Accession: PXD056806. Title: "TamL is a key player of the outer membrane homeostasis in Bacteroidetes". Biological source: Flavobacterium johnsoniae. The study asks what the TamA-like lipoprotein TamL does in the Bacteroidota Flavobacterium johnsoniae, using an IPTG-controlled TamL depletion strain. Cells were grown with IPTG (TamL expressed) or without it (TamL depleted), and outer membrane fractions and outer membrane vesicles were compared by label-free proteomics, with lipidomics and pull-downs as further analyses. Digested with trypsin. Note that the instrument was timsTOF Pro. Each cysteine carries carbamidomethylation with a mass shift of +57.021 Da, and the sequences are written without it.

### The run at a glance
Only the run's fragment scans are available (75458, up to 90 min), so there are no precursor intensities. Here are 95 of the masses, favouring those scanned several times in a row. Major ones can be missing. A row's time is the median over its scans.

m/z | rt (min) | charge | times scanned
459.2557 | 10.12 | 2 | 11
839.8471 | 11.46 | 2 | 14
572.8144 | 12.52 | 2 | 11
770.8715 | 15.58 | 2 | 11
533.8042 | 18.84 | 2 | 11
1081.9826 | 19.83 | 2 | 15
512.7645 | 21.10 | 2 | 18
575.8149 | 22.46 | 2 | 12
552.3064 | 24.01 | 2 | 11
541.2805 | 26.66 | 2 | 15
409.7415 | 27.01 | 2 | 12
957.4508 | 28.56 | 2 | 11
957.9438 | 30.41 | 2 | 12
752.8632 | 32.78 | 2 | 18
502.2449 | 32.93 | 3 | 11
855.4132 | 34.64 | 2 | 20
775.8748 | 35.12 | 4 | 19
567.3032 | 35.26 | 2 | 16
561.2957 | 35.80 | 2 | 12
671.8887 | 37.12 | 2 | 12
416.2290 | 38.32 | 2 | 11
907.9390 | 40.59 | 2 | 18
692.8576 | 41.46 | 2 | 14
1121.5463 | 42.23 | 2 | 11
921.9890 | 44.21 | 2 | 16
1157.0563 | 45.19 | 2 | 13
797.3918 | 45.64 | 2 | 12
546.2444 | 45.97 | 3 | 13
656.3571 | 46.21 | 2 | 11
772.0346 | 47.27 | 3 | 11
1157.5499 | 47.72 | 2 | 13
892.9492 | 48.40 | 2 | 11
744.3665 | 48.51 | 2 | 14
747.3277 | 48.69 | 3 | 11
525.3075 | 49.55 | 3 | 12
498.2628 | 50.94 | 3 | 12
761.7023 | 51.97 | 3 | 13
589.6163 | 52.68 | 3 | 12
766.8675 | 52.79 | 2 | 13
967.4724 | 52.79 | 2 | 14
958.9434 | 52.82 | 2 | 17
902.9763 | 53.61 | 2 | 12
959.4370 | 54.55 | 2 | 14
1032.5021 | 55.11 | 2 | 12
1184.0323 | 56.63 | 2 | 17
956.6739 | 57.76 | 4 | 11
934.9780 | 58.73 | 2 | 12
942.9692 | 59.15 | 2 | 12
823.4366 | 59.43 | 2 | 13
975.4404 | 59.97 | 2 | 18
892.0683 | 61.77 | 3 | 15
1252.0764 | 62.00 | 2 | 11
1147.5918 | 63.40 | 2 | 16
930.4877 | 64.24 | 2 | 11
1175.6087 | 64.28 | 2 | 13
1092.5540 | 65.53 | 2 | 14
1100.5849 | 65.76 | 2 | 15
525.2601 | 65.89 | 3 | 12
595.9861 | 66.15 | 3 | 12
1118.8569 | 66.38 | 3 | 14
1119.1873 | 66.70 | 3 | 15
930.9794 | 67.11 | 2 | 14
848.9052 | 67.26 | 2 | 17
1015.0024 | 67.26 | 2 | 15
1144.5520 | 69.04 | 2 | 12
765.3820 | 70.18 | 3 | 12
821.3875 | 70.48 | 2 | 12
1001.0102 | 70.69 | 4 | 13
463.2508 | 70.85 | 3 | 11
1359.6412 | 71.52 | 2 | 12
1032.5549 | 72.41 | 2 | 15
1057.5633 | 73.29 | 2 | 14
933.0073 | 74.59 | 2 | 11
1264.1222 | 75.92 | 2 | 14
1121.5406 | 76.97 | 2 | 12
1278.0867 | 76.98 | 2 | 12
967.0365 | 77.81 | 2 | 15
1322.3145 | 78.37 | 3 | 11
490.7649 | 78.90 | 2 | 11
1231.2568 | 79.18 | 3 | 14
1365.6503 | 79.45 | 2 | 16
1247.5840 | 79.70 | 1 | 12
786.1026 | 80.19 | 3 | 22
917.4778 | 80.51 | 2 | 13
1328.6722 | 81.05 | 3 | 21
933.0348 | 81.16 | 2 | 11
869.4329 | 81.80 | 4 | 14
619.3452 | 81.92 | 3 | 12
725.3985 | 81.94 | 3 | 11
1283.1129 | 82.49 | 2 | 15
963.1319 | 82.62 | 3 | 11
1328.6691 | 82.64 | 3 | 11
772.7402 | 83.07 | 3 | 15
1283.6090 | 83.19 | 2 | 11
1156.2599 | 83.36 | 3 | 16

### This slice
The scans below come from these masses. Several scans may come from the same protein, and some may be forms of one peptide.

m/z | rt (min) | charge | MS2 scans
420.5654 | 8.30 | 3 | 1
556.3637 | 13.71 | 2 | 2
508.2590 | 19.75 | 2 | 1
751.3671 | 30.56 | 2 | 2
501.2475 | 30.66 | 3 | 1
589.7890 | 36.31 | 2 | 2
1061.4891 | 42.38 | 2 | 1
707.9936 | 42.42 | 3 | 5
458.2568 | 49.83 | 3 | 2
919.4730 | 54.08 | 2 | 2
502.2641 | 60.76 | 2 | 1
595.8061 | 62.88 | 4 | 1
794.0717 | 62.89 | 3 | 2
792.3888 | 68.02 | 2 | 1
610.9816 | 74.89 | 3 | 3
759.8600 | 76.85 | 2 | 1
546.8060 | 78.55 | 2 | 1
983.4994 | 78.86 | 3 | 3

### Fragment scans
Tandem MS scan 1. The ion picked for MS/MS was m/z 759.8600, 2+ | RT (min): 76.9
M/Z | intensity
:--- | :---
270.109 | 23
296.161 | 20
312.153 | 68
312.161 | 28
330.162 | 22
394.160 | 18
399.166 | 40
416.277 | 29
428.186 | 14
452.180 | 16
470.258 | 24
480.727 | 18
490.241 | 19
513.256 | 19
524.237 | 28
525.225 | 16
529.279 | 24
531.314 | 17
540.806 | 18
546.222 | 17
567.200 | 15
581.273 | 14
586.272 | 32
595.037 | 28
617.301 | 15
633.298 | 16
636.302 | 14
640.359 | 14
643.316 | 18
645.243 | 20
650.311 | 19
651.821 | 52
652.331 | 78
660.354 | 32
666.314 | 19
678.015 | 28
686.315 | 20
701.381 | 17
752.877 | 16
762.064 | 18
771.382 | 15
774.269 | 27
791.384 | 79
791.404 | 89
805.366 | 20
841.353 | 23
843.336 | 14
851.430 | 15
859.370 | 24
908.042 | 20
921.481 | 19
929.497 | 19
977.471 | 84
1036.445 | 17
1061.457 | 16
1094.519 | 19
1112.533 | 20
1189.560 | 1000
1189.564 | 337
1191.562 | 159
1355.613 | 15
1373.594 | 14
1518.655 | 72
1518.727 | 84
Top hit: ESIPDWMDELGVK
Confidence in the match: high
From: 16S rRNA (Cytosine967-C5)-methyltransferase (SAMN05444388_102336, A0A1M5J1I5)
Peak annotations:
312.15 b3-H2O+
330.16 b3+
399.17 internal PDW
480.73 y8-NH3++
524.24 b5-H2O+
586.27 y10-H2O++
643.32 y11-NH3++
651.82 y11++
660.35 y6+
774.27 internal PDWMDE
791.40 y7+
841.35 b7-H2O+
859.37 b7+
977.47 y8+
1189.56 y10+

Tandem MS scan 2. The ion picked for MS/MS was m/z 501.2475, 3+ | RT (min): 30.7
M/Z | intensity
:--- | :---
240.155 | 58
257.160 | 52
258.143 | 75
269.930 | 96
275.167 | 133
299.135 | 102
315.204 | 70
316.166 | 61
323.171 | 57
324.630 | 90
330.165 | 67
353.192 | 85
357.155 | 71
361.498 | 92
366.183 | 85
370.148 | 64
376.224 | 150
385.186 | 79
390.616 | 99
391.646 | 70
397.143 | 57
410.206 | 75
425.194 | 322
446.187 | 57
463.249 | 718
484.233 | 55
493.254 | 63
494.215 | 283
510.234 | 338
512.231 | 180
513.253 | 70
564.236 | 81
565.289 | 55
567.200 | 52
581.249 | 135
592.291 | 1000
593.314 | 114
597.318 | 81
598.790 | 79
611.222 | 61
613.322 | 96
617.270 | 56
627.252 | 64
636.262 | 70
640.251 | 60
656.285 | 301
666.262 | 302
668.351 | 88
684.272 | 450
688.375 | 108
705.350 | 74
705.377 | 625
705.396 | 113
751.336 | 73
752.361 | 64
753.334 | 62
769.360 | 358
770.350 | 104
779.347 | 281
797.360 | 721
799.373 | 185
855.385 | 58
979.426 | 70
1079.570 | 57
Top hit: TWHSN(+0.98)GIIESTQK
Confidence in the match: very high
From: MORN repeat protein (Fjoh_0610, A5FMC4)
Peak annotations:
257.16 y2-H2O+
258.14 y2-NH3+
275.17 y2+
330.17 internal IES
353.19 y6++
376.22 y3+
397.14 internal HSN(+0.98)G
425.19 b3+
446.19 internal ESTQ
463.25 y4+
484.23 a4+
494.22 b4-H2O+
512.23 b4+
592.29 y5+
598.79 y11-H2O++
627.25 b5+
666.26 b6-H2O+
684.27 b6+
705.38 y6+
769.36 a7+
779.35 b7-H2O+
797.36 b7+

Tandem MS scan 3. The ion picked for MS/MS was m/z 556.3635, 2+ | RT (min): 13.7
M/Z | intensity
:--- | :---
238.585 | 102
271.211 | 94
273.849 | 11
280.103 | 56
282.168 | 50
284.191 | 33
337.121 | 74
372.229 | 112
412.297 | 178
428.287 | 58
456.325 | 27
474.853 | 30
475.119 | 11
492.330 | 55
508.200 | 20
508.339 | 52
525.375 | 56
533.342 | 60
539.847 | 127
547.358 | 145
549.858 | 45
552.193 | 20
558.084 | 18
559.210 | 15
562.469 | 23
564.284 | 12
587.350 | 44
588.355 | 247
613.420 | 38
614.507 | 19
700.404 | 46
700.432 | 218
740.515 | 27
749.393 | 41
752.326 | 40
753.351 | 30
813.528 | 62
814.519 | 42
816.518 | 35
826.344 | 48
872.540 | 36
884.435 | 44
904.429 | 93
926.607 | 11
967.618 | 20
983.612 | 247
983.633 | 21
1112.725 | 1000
Top hit: KGILLSKPQK
Confidence in the match: very high
From: MORN repeat protein (Fjoh_0610, A5FMC4)
Peak annotations:
271.21 a3+
372.23 y3+
412.30 b4+
492.33 y9++
508.34 b5-NH3+
525.38 b5+
547.36 p-H2O++
587.35 y5+
700.43 y6+
740.52 b7+
813.53 y7+
926.61 y8+
983.63 y9+

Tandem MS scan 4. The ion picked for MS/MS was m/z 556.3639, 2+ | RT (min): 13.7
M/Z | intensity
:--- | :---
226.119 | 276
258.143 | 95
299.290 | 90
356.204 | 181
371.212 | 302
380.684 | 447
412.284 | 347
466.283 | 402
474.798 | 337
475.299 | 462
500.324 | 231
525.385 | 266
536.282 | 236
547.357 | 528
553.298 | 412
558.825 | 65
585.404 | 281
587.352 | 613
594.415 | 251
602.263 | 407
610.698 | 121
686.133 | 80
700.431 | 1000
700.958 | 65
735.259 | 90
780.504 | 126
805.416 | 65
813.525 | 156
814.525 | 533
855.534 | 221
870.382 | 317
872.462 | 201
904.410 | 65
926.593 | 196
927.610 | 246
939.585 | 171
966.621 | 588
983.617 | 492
Same precursor as scan 3 and at about the same time. The peaks in common include that scan's b5+, y5+, y6+, y7+, y8+ and y9+.
Top hit: KGILLSKPQK
Confidence in the match: very high
From: MORN repeat protein (Fjoh_0610, A5FMC4)
Peak annotations:
258.14 y2-NH3+
412.28 b4+
474.80 b9-NH3++
500.32 y4+
525.39 b5+
547.36 p-H2O++
587.35 y5+
700.43 y6+
813.53 y7+
926.59 y8+
983.62 y9+

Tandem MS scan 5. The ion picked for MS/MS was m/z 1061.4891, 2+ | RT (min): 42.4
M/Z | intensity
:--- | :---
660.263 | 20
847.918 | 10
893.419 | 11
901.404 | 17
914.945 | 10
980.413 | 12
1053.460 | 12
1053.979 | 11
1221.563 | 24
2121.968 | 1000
Top hit: MYHNNQLAEQGQFDEGLK
Confidence in the match: low
From: MORN repeat protein (Fjoh_0610, A5FMC4), if the peptide is right
Peak annotations:
660.26 b5+
893.42 y8+
901.40 b7+
1221.56 y11+
2121.97 p+

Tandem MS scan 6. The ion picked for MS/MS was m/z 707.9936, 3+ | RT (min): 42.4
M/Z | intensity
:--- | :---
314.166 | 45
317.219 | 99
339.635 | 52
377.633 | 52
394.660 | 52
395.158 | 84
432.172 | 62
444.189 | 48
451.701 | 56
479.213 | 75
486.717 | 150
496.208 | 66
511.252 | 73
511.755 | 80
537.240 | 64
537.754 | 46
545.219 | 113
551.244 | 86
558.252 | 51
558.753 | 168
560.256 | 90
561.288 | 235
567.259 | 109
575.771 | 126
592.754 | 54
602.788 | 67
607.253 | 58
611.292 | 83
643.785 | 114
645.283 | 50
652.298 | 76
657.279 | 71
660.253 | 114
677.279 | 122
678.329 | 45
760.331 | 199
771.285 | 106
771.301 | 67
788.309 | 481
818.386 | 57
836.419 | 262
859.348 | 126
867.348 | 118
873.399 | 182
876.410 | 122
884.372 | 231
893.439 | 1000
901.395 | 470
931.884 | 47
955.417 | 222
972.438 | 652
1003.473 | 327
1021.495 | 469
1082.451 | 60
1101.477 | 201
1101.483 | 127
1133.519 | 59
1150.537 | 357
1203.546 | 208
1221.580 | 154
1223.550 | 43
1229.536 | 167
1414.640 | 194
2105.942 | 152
Top hit: MYHNNQLAEQGQFDEGLK
Confidence in the match: very high
From: MORN repeat protein (Fjoh_0610, A5FMC4)
Peak annotations:
317.22 y3+
394.66 b6++
432.17 b3+
486.72 b8++
511.25 y9++
511.76 y9++ 13C
551.24 b9++
561.29 y5+
567.26 y10-NH3++
575.77 y10++
611.29 y11++
643.79 b11++
660.25 b5+
771.29 b6-NH3+
788.31 b6+
836.42 y7+
873.40 a7+
876.41 y8-NH3+
884.37 b7-NH3+
893.44 y8+
901.40 b7+
931.88 b16++
955.42 b8-NH3+
972.44 b8+
1003.47 y9-H2O+
1021.50 y9+
1101.48 b9+
1133.52 y10-NH3+
1150.54 y10+
1221.58 y11+
1229.54 b10+

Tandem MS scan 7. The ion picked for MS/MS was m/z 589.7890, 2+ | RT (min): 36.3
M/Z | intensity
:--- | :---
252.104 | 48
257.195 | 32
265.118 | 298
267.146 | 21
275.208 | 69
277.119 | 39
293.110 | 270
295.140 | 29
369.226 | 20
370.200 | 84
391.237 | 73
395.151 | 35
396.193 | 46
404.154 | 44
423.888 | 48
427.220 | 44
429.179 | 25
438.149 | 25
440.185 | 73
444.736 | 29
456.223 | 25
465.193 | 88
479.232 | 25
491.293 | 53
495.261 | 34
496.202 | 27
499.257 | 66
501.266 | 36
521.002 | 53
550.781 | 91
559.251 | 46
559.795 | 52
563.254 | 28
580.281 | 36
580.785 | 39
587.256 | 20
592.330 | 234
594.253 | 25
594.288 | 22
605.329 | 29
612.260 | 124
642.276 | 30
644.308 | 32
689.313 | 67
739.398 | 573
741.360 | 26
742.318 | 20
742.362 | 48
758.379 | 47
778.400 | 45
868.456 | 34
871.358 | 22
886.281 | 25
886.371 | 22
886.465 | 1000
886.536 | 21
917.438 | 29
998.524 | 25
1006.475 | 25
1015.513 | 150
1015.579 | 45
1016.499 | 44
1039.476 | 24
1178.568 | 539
Top hit: YEFFTTDKK
Confidence in the match: very high
From: MORN repeat protein (Fjoh_0610, A5FMC4)
Peak annotations:
257.20 y2-H2O+
265.12 a2+
275.21 y2+
277.12 internal EF
293.11 b2+
370.20 y6++
396.19 internal FFT
440.19 b3+
499.26 y8-H2O++
559.25 a4+
580.79 p-H2O++
587.26 b4+
592.33 y5+
739.40 y6+
868.46 y7-H2O+
886.37 b7-H2O+
886.47 y7+
1015.51 y8+
1178.57 p+

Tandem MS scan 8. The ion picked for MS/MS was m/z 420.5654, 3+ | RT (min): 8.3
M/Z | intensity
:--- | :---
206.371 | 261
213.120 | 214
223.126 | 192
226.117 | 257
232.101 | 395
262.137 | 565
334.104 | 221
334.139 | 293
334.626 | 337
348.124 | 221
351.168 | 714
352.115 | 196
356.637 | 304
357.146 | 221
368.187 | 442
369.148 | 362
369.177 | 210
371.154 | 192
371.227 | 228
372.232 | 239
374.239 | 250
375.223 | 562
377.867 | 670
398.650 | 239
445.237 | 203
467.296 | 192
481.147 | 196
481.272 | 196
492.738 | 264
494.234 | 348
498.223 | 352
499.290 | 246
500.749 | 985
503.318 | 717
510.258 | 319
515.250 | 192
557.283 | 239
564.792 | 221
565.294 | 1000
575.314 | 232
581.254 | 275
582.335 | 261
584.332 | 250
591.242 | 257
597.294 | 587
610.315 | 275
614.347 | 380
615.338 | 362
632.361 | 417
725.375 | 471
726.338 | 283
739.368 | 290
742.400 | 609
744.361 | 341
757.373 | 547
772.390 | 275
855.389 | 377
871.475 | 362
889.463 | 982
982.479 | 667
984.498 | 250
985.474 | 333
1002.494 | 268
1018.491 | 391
Top hit: LKEEQEKLDK
Confidence in the match: very high
From: MORN repeat protein (Fjoh_0610, A5FMC4)
Peak annotations:
262.14 y2+
371.23 b3+
375.22 y3+
445.24 y7++
499.29 internal QEKL
500.75 y8-H2O++
503.32 y4+
557.28 b9++
564.79 y9-H2O++
565.29 y9-NH3++
610.32 b5-H2O+
614.35 y5-H2O+
615.34 y5-NH3+
632.36 y5+
739.37 b6-H2O+
742.40 y6-H2O+
757.37 b6+
889.46 y7+
1018.49 y8+

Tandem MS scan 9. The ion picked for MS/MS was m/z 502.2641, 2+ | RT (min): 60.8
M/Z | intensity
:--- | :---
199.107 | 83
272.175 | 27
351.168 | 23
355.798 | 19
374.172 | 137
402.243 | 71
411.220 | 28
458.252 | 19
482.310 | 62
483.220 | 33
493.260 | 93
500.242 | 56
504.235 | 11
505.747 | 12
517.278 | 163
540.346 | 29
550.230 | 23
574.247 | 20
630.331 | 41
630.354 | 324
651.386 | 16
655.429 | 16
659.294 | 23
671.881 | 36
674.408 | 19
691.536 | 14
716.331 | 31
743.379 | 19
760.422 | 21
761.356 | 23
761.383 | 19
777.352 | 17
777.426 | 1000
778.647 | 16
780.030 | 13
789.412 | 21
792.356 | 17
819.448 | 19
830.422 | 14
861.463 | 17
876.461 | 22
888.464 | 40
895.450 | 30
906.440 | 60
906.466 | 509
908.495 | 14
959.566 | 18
Top hit: PEFIDNIR
Confidence in the match: very high
From: 16S rRNA (Cytosine967-C5)-methyltransferase (SAMN05444388_102336, A0A1M5J1I5)
Peak annotations:
199.11 a2+
374.17 b3+
402.24 y3+
493.26 p-H2O++
500.24 y4-NH3+
517.28 y4+
630.35 y5+
716.33 b6+
777.43 y6+
888.46 y7-H2O+
906.47 y7+

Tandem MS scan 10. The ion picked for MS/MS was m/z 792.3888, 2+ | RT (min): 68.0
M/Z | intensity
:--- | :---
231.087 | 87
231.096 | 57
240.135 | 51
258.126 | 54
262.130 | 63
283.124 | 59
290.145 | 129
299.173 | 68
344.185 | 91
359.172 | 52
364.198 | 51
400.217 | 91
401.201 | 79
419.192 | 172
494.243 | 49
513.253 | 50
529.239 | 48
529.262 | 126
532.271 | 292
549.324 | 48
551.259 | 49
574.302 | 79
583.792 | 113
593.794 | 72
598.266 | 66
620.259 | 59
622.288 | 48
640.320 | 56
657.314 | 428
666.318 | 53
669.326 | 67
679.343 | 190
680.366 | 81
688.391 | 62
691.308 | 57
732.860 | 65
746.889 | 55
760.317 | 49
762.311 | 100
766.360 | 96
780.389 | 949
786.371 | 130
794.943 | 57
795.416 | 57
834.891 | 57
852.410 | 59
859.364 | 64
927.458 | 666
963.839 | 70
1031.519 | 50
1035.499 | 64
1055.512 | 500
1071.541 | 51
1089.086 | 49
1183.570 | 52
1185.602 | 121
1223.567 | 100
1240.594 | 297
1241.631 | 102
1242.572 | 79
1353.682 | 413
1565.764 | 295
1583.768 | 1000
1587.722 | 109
Top hit: TEIGQQFTFIEDR
Confidence in the match: very high
From: 16S rRNA (Cytosine967-C5)-methyltransferase (SAMN05444388_102336, A0A1M5J1I5)
Peak annotations:
231.10 b2+
290.15 y2+
299.17 internal IGQ
344.19 b3+
401.20 b4+
419.19 y3+
529.26 b5+
532.27 y4+
657.31 b6+
679.34 y5+
732.86 y12-H2O++
780.39 y6+
786.37 b7-H2O+
927.46 y7+
1055.51 y8+
1183.57 y9+
1223.57 y10-NH3+
1240.59 y10+
1353.68 y11+
1583.77 p+

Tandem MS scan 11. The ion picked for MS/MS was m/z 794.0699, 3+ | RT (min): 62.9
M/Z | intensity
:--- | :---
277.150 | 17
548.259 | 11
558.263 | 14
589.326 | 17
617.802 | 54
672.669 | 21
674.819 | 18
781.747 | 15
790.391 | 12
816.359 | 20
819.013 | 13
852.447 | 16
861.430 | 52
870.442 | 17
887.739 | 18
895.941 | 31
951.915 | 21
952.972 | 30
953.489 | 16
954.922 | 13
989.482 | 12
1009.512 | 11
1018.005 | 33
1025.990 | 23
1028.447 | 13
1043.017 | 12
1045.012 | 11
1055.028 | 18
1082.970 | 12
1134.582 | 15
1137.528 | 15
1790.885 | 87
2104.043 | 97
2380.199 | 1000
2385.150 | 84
Top hit: LYAEIAEVKEPYDRDNLWR
Confidence in the match: high
From: 16S rRNA (Cytosine967-C5)-methyltransferase (SAMN05444388_102336, A0A1M5J1I5)
Peak annotations:
277.15 b2+
617.80 y9++
790.39 b7+
895.94 y14++
1137.53 y8+
1790.89 y14+
2104.04 y17+

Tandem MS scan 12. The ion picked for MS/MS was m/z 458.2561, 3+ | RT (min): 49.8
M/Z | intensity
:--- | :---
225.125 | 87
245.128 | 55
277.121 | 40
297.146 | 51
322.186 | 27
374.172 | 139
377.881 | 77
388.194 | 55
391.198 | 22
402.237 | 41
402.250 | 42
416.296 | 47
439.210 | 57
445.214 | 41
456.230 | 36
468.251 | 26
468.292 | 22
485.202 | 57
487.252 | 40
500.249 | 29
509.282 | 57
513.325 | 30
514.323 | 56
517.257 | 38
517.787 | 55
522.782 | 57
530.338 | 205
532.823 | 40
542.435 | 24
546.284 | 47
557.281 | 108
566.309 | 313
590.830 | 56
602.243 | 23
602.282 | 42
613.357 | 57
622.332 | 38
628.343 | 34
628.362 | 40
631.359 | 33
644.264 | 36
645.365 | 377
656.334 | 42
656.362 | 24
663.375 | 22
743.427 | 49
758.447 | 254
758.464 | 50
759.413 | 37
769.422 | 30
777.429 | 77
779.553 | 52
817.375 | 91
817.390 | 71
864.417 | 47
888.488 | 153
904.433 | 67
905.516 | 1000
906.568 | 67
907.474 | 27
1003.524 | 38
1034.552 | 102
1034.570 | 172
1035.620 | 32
Top hit: LQPEFIDNIRK
Confidence in the match: very high
From: 16S rRNA (Cytosine967-C5)-methyltransferase (SAMN05444388_102336, A0A1M5J1I5)
Peak annotations:
225.13 b2-NH3+
374.17 internal PEF
416.30 y3+
487.25 internal PEFI
517.79 y8++
530.34 y4+
566.31 y9++
602.28 internal PEFID
628.34 y5-NH3+
645.37 y5+
758.45 y6+
888.49 y7-NH3+
905.52 y7+
1034.57 y8+

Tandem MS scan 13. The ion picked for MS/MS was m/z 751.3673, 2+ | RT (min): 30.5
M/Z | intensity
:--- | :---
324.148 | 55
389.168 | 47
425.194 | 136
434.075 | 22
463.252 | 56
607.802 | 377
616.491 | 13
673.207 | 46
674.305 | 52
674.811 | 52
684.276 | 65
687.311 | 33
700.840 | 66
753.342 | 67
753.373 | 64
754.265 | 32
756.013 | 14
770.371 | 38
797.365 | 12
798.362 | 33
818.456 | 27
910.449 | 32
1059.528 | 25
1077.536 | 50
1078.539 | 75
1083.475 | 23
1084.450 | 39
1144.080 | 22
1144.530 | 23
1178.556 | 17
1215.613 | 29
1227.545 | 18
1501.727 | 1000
The same neutral mass as scan 2, at another charge and at about the same time. Recurring here: scan 2's b3+, b6+, b7+ and y4+.
Top hit: TWHSN(+0.98)GIIESTQK
Confidence in the match: high
From: MORN repeat protein (Fjoh_0610, A5FMC4)
Peak annotations:
425.19 b3+
463.25 y4+
607.80 y11++
684.28 b6+
700.84 y12++
797.37 b7+
818.46 y7+
910.45 b8+
1059.53 y10-H2O+
1077.54 y10+
1227.55 b11+
1501.73 p+

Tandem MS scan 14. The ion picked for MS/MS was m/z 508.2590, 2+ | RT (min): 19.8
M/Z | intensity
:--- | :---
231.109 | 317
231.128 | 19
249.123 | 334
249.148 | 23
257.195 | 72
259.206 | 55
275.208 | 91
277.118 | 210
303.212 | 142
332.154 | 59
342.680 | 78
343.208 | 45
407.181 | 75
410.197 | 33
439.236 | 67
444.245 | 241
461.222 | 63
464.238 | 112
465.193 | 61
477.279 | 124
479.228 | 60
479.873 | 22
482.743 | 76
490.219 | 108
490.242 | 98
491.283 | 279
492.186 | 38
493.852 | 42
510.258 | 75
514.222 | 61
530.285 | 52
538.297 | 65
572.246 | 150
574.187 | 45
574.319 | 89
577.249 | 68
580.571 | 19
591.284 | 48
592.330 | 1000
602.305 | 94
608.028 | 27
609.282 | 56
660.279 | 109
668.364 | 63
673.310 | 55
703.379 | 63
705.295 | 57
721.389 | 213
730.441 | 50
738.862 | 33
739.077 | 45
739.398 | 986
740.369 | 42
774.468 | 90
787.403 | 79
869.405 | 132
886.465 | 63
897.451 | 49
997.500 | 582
Relative to scan 7, the neutral mass is about 163.06 Da lighter. Recurring here: scan 7's y2+, y5+, y6+ and y7+. Moved by the same mass: scan 7's b3+ to 277.12 (b2+ here).
Top hit: EFFTTDKK
Confidence in the match: very high
From: MORN repeat protein (Fjoh_0610, A5FMC4)
Peak annotations:
249.12 a2+
257.20 y2-H2O+
275.21 y2+
277.12 b2+
491.28 y4+
574.32 y5-H2O+
592.33 y5+
721.39 y6-H2O+
739.40 y6+
869.41 b7+
886.47 y7+

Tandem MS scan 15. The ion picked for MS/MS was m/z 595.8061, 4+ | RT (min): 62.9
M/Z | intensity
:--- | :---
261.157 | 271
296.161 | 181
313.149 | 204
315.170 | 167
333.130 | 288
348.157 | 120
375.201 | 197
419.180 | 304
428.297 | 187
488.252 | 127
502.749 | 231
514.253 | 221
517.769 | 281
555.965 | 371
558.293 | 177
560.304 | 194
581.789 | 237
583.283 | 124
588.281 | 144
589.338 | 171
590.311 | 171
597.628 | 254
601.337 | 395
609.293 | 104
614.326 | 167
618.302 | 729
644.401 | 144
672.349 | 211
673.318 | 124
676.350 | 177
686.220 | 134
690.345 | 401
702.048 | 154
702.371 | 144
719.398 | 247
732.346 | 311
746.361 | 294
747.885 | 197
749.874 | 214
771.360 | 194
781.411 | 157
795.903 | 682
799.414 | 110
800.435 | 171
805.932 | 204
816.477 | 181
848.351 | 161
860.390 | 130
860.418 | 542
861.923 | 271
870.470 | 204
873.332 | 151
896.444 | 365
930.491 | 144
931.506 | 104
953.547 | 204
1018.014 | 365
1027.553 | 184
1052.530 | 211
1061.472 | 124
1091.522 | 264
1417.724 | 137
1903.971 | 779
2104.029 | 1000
Top hit: LYAEIAEVKEPYDRDNLWR
Confidence in the match: high
From: 16S rRNA (Cytosine967-C5)-methyltransferase (SAMN05444388_102336, A0A1M5J1I5)
Peak annotations:
590.31 b5+
597.63 y14+++
609.29 y9-NH3++
673.32 y10-H2O++
746.36 y11++
795.90 y12++
860.42 y13++
1052.53 y17++
1903.97 y15+
2104.03 y17+

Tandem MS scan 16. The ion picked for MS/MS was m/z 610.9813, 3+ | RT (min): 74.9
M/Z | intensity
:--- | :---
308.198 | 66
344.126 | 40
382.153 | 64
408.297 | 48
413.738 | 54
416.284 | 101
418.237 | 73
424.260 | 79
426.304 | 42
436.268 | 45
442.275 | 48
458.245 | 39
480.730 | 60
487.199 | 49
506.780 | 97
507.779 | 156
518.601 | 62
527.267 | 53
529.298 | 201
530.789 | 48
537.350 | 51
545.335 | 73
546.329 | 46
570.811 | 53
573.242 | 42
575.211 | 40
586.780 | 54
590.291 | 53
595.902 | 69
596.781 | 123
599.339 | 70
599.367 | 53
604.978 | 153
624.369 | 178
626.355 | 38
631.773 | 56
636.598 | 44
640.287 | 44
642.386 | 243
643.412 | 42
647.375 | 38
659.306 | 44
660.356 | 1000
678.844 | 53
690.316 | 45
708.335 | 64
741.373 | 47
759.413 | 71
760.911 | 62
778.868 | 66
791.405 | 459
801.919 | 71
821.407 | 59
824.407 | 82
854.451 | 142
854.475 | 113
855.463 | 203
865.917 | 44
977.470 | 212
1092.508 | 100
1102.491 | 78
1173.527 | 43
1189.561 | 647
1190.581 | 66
Against scan 1, this peptide measures about 312.22 Da heavier. Shared peaks include scan 1's y6+, y7+, y8+ and y10+. Shifted by that mass: that scan's b3+ to 642.39 (b6+ here).
Top hit: ALKESIPDWMDELGVK
Confidence in the match: very high
From: 16S rRNA (Cytosine967-C5)-methyltransferase (SAMN05444388_102336, A0A1M5J1I5)
Peak annotations:
416.28 y4+
424.26 b4-H2O+
480.73 y8-NH3++
529.30 b5+
545.34 y5+
604.98 p-H2O+++
624.37 b6-H2O+
642.39 b6+
660.36 y6+
708.34 b12++
791.41 y7+
854.45 b8+
977.47 y8+
1092.51 y9+
1189.56 y10+

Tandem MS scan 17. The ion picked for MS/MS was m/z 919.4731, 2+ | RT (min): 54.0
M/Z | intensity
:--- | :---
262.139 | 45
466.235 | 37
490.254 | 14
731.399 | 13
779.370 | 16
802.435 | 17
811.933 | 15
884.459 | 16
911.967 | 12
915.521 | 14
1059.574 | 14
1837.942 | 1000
Top hit: GGTIHNAQSGIAGALLDDK
Confidence in the match: high
From: MORN repeat protein (Fjoh_0610, A5FMC4)
Peak annotations:
262.14 y2+
490.25 y4+
731.40 y7+
802.44 y8+
811.93 y16++
915.52 y9+
1059.57 y11+
1837.94 p+

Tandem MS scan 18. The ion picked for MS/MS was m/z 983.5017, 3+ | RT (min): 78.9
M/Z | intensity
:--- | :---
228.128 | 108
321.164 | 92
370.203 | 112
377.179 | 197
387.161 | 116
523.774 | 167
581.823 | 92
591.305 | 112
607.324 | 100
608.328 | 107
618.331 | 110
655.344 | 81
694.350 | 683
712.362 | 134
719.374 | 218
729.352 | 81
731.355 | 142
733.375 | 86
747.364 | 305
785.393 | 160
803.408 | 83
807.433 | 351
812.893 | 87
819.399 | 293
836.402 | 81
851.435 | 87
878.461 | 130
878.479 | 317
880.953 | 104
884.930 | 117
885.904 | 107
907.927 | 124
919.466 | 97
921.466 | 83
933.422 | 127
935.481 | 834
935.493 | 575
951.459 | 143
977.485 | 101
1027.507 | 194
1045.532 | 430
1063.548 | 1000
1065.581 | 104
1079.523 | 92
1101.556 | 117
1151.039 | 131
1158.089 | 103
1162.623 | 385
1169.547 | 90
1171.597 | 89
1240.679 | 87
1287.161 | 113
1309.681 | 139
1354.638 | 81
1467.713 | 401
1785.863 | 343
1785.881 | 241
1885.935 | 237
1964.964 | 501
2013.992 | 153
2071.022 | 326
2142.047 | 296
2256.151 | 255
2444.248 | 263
Top hit: none found

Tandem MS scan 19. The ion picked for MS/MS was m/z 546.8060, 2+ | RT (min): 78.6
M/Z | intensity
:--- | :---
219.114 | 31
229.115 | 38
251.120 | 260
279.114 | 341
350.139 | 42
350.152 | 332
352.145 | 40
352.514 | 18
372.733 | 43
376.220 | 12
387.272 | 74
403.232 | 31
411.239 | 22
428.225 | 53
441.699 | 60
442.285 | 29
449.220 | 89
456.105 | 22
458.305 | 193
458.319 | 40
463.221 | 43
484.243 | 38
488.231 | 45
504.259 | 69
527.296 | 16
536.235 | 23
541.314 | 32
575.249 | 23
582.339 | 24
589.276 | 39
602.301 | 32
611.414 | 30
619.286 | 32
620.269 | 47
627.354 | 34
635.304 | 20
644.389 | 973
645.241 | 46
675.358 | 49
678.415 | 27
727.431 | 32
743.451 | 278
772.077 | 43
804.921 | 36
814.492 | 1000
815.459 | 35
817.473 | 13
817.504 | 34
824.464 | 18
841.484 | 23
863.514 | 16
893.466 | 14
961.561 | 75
Top hit: MFAVWAVLR
Confidence in the match: very high
From: 16S rRNA (Cytosine967-C5)-methyltransferase (SAMN05444388_102336, A0A1M5J1I5)
Peak annotations:
219.11 internal FA
251.12 a2+
279.11 b2+
350.15 b3+
387.27 y3+
428.23 internal AVWA
449.22 b4+
458.31 y4+
504.26 internal FAVW
627.35 y5-NH3+
635.30 b5+
644.39 y5+
743.45 y6+
814.49 y7+
961.56 y8+

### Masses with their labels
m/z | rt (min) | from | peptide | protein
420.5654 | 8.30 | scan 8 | LKEEQEKLDK | MORN repeat protein (A5FMC4)
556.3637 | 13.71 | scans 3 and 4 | KGILLSKPQK | MORN repeat protein (A5FMC4)
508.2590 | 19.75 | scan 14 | EFFTTDKK | MORN repeat protein (A5FMC4)
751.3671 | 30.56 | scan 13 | TWHSN(+0.98)GIIESTQK | MORN repeat protein (A5FMC4)
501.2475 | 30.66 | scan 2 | TWHSN(+0.98)GIIESTQK | MORN repeat protein (A5FMC4)
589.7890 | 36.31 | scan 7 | YEFFTTDKK | MORN repeat protein (A5FMC4)
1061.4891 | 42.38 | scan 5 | MYHNNQLAEQGQFDEGLK (uncertain) | MORN repeat protein (A5FMC4), if the peptide is right
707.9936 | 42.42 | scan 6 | MYHNNQLAEQGQFDEGLK | MORN repeat protein (A5FMC4)
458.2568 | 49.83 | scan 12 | LQPEFIDNIRK | 16S rRNA (Cytosine967-C5)-methyltransferase (A0A1M5J1I5)
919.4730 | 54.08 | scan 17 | GGTIHNAQSGIAGALLDDK | MORN repeat protein (A5FMC4)
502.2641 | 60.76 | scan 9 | PEFIDNIR | 16S rRNA (Cytosine967-C5)-methyltransferase (A0A1M5J1I5)
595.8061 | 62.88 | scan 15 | LYAEIAEVKEPYDRDNLWR | 16S rRNA (Cytosine967-C5)-methyltransferase (A0A1M5J1I5)
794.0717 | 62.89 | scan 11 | LYAEIAEVKEPYDRDNLWR | 16S rRNA (Cytosine967-C5)-methyltransferase (A0A1M5J1I5)
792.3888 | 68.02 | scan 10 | TEIGQQFTFIEDR | 16S rRNA (Cytosine967-C5)-methyltransferase (A0A1M5J1I5)
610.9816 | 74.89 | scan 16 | ALKESIPDWMDELGVK | 16S rRNA (Cytosine967-C5)-methyltransferase (A0A1M5J1I5)
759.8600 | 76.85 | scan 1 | ESIPDWMDELGVK | 16S rRNA (Cytosine967-C5)-methyltransferase (A0A1M5J1I5)
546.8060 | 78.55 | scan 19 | MFAVWAVLR | 16S rRNA (Cytosine967-C5)-methyltransferase (A0A1M5J1I5)
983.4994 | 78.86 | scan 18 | unassigned | -

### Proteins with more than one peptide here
- Scans 1, 9, 10, 11, 12, 15, 16 and 19: 7 peptides of 16S rRNA (Cytosine967-C5)-methyltransferase (SAMN05444388_102336, A0A1M5J1I5). These scans cover residues 60-87, 117-132, 320-330 and 371-383 of its 404 residues.
- Scans 2, 3, 4, 6, 7, 8, 13, 14 and 17: 7 peptides of MORN repeat protein (Fjoh_0610, A5FMC4). These scans cover residues 37-45, 59-77, 81-98, 104-116, 163-172 and 181-190 of its 262 residues. Scan 5 may belong here too.